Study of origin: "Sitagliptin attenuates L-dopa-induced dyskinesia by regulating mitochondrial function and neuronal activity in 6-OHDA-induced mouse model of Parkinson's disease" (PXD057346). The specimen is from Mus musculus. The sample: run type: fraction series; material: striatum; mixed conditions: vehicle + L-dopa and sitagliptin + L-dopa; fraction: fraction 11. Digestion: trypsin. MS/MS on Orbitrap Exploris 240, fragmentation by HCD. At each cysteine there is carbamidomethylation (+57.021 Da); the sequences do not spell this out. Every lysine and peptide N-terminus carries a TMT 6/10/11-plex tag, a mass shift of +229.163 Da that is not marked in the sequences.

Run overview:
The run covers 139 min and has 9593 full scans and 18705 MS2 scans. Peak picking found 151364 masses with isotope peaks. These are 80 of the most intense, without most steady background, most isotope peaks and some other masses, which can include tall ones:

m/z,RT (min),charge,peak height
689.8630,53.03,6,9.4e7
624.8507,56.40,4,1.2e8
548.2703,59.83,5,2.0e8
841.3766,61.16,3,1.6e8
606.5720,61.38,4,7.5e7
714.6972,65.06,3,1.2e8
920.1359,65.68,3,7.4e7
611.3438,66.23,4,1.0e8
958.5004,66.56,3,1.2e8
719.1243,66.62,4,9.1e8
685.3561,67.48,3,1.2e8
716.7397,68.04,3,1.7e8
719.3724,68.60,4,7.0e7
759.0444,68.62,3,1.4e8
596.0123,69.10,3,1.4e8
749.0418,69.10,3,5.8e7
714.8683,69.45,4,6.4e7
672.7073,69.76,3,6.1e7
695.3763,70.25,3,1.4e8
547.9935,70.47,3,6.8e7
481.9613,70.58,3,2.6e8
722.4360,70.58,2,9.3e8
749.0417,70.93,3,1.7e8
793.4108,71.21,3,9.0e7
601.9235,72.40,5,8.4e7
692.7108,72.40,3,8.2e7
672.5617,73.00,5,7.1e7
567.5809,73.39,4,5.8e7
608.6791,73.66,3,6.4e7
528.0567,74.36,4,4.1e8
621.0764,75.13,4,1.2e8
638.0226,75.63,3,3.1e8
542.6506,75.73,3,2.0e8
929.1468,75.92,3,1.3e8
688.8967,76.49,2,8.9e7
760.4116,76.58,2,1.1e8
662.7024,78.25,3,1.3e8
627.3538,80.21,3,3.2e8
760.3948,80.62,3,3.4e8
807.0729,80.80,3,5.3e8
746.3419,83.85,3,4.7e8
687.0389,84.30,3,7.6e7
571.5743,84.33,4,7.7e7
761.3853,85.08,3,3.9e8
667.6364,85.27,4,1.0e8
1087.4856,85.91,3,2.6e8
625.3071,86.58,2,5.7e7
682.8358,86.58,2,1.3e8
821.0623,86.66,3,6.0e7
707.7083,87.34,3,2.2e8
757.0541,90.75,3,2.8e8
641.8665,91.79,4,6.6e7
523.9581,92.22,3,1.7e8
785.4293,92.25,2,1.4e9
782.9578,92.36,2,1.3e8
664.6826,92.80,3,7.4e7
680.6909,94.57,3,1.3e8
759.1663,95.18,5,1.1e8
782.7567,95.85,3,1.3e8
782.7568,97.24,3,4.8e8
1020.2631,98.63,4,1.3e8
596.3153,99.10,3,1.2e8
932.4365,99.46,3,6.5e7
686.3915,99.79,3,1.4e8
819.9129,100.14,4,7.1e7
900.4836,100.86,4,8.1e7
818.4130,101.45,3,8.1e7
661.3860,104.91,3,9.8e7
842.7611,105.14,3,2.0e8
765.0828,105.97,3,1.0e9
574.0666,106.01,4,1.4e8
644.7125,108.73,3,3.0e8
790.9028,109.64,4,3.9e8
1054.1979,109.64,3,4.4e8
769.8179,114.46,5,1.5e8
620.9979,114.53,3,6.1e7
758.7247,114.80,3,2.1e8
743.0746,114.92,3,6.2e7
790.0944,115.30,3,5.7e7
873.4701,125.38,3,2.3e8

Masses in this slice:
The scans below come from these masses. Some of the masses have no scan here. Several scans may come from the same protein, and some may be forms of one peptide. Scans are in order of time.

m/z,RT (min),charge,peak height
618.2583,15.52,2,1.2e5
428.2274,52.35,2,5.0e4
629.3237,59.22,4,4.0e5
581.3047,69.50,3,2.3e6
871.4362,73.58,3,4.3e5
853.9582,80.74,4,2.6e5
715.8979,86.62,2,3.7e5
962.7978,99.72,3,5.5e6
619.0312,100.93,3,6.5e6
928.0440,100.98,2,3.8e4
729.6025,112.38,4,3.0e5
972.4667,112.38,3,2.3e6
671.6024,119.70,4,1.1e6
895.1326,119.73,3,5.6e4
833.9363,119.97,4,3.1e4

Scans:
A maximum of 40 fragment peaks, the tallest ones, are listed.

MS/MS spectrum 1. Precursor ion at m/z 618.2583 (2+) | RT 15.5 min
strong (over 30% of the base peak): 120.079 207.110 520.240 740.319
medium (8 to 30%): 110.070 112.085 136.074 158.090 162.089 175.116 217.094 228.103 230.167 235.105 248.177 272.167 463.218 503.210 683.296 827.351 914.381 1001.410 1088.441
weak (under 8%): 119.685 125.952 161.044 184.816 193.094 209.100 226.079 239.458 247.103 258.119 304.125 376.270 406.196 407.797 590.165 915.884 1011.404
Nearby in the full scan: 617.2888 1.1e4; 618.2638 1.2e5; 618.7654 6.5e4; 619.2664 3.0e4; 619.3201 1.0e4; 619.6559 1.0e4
Sequence: not identified

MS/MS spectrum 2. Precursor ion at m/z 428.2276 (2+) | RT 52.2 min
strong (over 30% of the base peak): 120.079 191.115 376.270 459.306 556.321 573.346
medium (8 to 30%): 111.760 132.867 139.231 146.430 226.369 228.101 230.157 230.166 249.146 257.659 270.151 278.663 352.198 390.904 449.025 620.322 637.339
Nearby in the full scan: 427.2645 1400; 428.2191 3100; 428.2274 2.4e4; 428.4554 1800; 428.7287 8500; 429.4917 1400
Sequence: no reliable match

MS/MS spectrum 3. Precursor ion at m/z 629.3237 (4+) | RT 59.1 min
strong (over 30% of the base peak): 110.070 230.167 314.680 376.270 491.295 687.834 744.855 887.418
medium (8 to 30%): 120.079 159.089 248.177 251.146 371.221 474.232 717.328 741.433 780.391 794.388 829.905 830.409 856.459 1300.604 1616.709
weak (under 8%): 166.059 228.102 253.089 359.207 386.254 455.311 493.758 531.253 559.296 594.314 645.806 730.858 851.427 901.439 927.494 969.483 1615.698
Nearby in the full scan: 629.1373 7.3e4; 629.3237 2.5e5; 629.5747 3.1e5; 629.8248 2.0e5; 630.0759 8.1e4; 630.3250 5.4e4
Sequence: EDGWIRVSSDNVADLHDK
Match probability: 99%
Competing matches: none found
Fragment ions: 376.270 -> y1, 491.295 -> y2, 314.680 -> y3 2+, 741.433 -> y4, 371.221 -> y4 2+, 856.459 -> y5, 927.494 -> y6, 359.207 -> b1, 474.232 -> b2, 531.253 -> b3, 717.328 -> b4, 830.409 -> b5, 493.758 -> b6 2+, 687.834 -> b10 2+, 744.855 -> b11 2+, 794.388 -> b12 2+, 829.905 -> b13 2+, 887.418 -> b14 2+, 969.483 -> b6-NH3, 251.146 -> int(LH), 253.089 -> int(HD), 110.070 -> imm. H, 159.089 -> imm. W, 230.167 -> intact tag

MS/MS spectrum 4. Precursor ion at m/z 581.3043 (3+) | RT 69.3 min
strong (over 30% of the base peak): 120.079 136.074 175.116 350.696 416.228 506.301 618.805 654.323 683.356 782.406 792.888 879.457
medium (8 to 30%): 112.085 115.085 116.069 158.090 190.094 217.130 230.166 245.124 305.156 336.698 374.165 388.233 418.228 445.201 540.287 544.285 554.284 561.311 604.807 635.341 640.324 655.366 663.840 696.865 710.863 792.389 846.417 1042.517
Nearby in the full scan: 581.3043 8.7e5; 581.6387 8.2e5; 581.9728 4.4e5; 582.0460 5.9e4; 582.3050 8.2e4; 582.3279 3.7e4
Sequence: GEQRYPFEALFR
Match probability: 99%
Competing matches: none found
Fragment ions: 175.116 -> y1, 506.301 -> y4, 635.341 -> y5, 782.406 -> y6, 879.457 -> y7, 1042.517 -> y8, 663.840 -> y10 2+, 416.228 -> b2, 544.285 -> b3, 350.696 -> b4 2+, 554.284 -> b7 2+, 618.805 -> b8 2+, 654.323 -> b9 2+, 710.863 -> b10 2+, 158.090 -> y1-NH3, 305.156 -> y2-NH3, 683.356 -> b4-NH3, 846.417 -> b5-NH3, 388.233 -> a2, 217.130 -> int(PF-CO), 245.124 -> int(PF), 374.165 -> int(PFE), 445.201 -> int(PFEA), 112.085 -> imm. R-NH3, 120.079 -> imm. F, 136.074 -> imm. Y, 230.166 -> intact tag

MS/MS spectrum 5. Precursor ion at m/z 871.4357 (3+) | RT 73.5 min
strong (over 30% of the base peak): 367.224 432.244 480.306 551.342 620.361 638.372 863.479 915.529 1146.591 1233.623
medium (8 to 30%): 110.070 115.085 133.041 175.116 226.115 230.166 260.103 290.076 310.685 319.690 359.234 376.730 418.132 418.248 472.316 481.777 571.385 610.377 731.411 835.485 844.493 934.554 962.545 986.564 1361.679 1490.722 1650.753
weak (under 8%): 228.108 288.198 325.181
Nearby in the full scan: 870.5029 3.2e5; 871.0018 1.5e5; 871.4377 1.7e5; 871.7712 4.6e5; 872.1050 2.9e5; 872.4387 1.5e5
Sequence: HLASPQVCEQSCAALCVLALR
Match probability: 99%
Competing matches: none found
Fragment ions: 175.116 -> y1, 288.198 -> y2, 359.234 -> y3, 472.316 -> y4, 571.385 -> y5, 731.411 -> y6, 844.493 -> y7, 915.529 -> y8, 986.564 -> y9, 1146.591 -> y10, 1233.623 -> y11, 1361.679 -> y12, 1490.722 -> y13, 1650.753 -> y14, 367.224 -> b1, 480.306 -> b2, 551.342 -> b3, 638.372 -> b4, 319.690 -> b4 2+, 863.479 -> b6, 432.244 -> b6 2+, 962.545 -> b7, 481.777 -> b7 2+, 620.361 -> b4-H2O, 310.685 -> b4-H2O 2+, 610.377 -> a4, 835.485 -> a6, 934.554 -> a7, 226.115 -> int(PQ), 260.103 -> int(VC), 290.076 -> int(CE), 325.181 -> int(PQV), 418.132 -> int(CEQ), 110.070 -> imm. H, 133.041 -> imm. C(cam), 230.166 -> intact tag

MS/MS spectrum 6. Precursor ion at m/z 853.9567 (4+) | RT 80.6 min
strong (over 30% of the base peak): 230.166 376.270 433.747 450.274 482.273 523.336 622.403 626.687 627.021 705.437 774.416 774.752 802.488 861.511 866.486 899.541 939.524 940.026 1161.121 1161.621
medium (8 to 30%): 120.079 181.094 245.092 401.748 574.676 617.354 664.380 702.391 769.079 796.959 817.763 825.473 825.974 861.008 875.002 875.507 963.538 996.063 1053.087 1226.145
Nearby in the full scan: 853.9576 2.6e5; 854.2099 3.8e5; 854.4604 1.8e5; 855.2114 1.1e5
Sequence: WGKEKFEGVELNTDEPPM[Oxidation]VFK
Match probability: 99%
Competing matches: none found
Fragment ions: 376.270 -> y1, 523.336 -> y2, 622.403 -> y3, 866.486 -> y5, 433.747 -> y5 2+, 963.538 -> y6, 482.273 -> y6 2+, 796.959 -> b7 2+, 825.473 -> b8 2+, 875.002 -> b9 2+, 939.524 -> b10 2+, 626.687 -> b10 3+, 996.063 -> b11 2+, 664.380 -> b11 3+, 1053.087 -> b12 2+, 702.391 -> b12 3+, 1161.121 -> b14 2+, 774.416 -> b14 3+, 705.437 -> y4-CH4SO, 802.488 -> y5-CH4SO, 401.748 -> y5-CH4SO 2+, 899.541 -> y6-CH4SO, 450.274 -> y6-CH4SO 2+, 245.092 -> int(PM[Oxidation]), 120.079 -> imm. F, 230.166 -> intact tag, 627.021 -> b10 3+ 13C, 774.752 -> b14 3+ 13C, 825.974 -> b8 2+ 13C, 875.507 -> b9 2+ 13C, 940.026 -> b10 2+ 13C, 1161.621 -> b14 2+ 13C

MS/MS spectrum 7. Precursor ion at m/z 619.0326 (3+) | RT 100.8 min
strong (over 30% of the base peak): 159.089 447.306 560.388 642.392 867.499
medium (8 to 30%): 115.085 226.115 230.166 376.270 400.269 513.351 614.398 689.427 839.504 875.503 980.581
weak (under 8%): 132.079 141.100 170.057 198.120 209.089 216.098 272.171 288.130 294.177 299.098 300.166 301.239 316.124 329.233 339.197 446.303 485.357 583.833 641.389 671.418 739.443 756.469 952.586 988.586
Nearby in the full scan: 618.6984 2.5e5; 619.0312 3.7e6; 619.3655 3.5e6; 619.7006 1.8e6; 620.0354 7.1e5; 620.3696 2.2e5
Sequence: VALEPQLWELAK
Match probability: 99%
Competing matches: none found
Fragment ions: 376.270 -> y1, 447.306 -> y2, 560.388 -> y3, 689.427 -> y4, 875.503 -> y5, 988.586 -> y6, 329.233 -> b1, 400.269 -> b2, 513.351 -> b3, 642.392 -> b4, 739.443 -> b5, 867.499 -> b6, 980.581 -> b7, 671.418 -> y4-H2O, 301.239 -> a1, 485.357 -> a3, 614.398 -> a4, 839.504 -> a6, 952.586 -> a7, 198.120 -> int(PQ-CO), 226.115 -> int(PQ), 272.171 -> int(LW-CO), 288.130 -> int(WE-CO), 300.166 -> int(LW), 316.124 -> int(WE), 339.197 -> int(PQL), 159.089 -> imm. W, 230.166 -> intact tag

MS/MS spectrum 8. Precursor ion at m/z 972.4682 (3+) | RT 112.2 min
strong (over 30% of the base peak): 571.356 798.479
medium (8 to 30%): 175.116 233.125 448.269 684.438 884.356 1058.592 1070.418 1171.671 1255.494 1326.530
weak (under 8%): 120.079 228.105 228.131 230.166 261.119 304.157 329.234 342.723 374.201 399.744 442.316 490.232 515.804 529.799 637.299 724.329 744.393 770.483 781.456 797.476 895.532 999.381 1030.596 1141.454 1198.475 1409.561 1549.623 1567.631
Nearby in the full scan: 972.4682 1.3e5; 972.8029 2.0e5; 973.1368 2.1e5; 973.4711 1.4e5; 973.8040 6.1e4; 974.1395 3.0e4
Sequence: VIEINPYLLGTM[Oxidation]AGGAADCSFWER
Match probability: 99%
Competing matches: none found
Fragment ions: 175.116 -> y1, 304.157 -> y2, 490.232 -> y3, 637.299 -> y4, 724.329 -> y5, 884.356 -> y6, 999.381 -> y7, 1070.418 -> y8, 1141.454 -> y9, 1198.475 -> y10, 1255.494 -> y11, 1326.530 -> y12, 329.234 -> b1, 442.316 -> b2, 571.356 -> b3, 684.438 -> b4, 798.479 -> b5, 895.532 -> b6, 1058.592 -> b7, 1171.671 -> b8, 1409.561 -> y13-CH4SO, 1567.631 -> y15-CH4SO, 781.456 -> b5-NH3, 770.483 -> a5, 1030.596 -> a7, 228.131 -> int(IN), 233.125 -> int(PY-CO), 261.119 -> int(PY), 374.201 -> int(PYL), 120.079 -> imm. F, 230.166 -> intact tag

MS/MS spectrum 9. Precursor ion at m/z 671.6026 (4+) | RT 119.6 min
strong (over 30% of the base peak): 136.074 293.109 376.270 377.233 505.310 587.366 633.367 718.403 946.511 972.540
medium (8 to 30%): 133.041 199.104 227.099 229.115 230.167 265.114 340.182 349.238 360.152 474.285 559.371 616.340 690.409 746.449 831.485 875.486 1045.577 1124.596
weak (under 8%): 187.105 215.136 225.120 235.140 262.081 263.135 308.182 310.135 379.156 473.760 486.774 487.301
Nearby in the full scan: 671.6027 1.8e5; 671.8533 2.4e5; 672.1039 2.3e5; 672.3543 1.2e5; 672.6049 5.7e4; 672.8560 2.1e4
Sequence: FPLMLDVYELCTPELQEK
Match probability: 99%
Competing matches: none found
Fragment ions: 376.270 -> y1, 505.310 -> y2, 633.367 -> y3, 746.449 -> y4, 875.486 -> y5, 972.540 -> y6, 486.774 -> y6 2+, 377.233 -> b1, 474.285 -> b2, 587.366 -> b3, 718.403 -> b4, 831.485 -> b5, 946.511 -> b6, 1045.577 -> b7, 487.301 -> y2-H2O, 616.340 -> y3-NH3, 308.182 -> y3-H2O 2+, 349.238 -> a1, 559.371 -> a3, 690.409 -> a4, 199.104 -> int(TP), 227.099 -> int(PE), 229.115 -> int(LD), 235.140 -> int(VY-CO), 262.081 -> int(CT), 263.135 -> int(VY), 265.114 -> int(YE-CO), 293.109 -> int(YE), 340.182 -> int(PEL), 360.152 -> int(MLD), 133.041 -> imm. C(cam), 136.074 -> imm. Y, 230.167 -> intact tag

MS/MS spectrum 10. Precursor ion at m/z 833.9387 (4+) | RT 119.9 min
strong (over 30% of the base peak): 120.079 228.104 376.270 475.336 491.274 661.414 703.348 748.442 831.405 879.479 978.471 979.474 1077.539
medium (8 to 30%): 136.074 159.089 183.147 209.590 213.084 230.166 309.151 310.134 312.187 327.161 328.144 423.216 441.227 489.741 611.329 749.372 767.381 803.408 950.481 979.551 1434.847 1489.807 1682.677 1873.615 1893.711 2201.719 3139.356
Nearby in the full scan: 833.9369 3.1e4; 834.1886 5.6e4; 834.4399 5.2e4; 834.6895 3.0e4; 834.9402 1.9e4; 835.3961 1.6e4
Sequence: NFPDQFVPITEPTQPETIAVMSWVK
Match probability: 90%
Competing matches: none found
Fragment ions: 376.270 -> y1, 475.336 -> y2, 661.414 -> y3, 748.442 -> y4, 879.479 -> y5, 1489.807 -> y11, 491.274 -> b2, 703.348 -> b4, 831.405 -> b5, 978.471 -> b6, 1077.539 -> b7, 803.408 -> a5, 950.481 -> a6, 213.084 -> int(PD), 309.151 -> int(PTQ-H2O), 310.134 -> int(TEP-H2O), 312.187 -> int(PIT), 327.161 -> int(PTQ), 328.144 -> int(TEP), 441.227 -> int(PITE), 611.329 -> int(PETIAV), 120.079 -> imm. F, 159.089 -> imm. W, 230.166 -> intact tag, 979.474 -> b6 13C

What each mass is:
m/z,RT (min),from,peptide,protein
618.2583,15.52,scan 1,unknown,-
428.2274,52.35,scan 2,unknown,-
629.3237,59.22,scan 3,EDGWIRVSSDNVADLHDK,Psmb5
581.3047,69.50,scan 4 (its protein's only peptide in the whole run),GEQRYPFEALFR,Vps52 (rests on one peptide)
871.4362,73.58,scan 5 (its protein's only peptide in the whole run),HLASPQVCEQSCAALCVLALR,Armc6 (rests on one peptide)
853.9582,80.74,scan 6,WGKEKFEGVELNTDEPPM[Oxidation]VFK,Usp14
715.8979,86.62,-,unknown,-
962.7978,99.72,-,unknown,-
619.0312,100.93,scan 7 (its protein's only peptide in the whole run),VALEPQLWELAK,Lpcat4 (rests on one peptide)
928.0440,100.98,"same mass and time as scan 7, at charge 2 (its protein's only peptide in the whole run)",VALEPQLWELAK,Lpcat4 (rests on one peptide)
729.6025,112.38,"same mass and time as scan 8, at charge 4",VIEINPYLLGTM[Oxidation]AGGAADCSFWER,Psmb5
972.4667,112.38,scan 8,VIEINPYLLGTM[Oxidation]AGGAADCSFWER,Psmb5
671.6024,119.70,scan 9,FPLMLDVYELCTPELQEK,Usp14
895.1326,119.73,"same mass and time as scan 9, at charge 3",FPLMLDVYELCTPELQEK,Usp14
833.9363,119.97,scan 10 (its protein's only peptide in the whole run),NFPDQFVPITEPTQPETIAVMSWVK,Cpd (rests on one peptide)

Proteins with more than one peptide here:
- Scans 3 and 8: 2 peptides of Proteasome subunit beta type-5 (Psmb5, O55234). These scans cover residues 93-116 and 240-257 of its 264 residues.
- Scans 6 and 9: 2 peptides of Ubiquitin carboxyl-terminal hydrolase 14 (Usp14, Q9JMA1). These scans cover residues 10-30 and 349-366 of its 493 residues.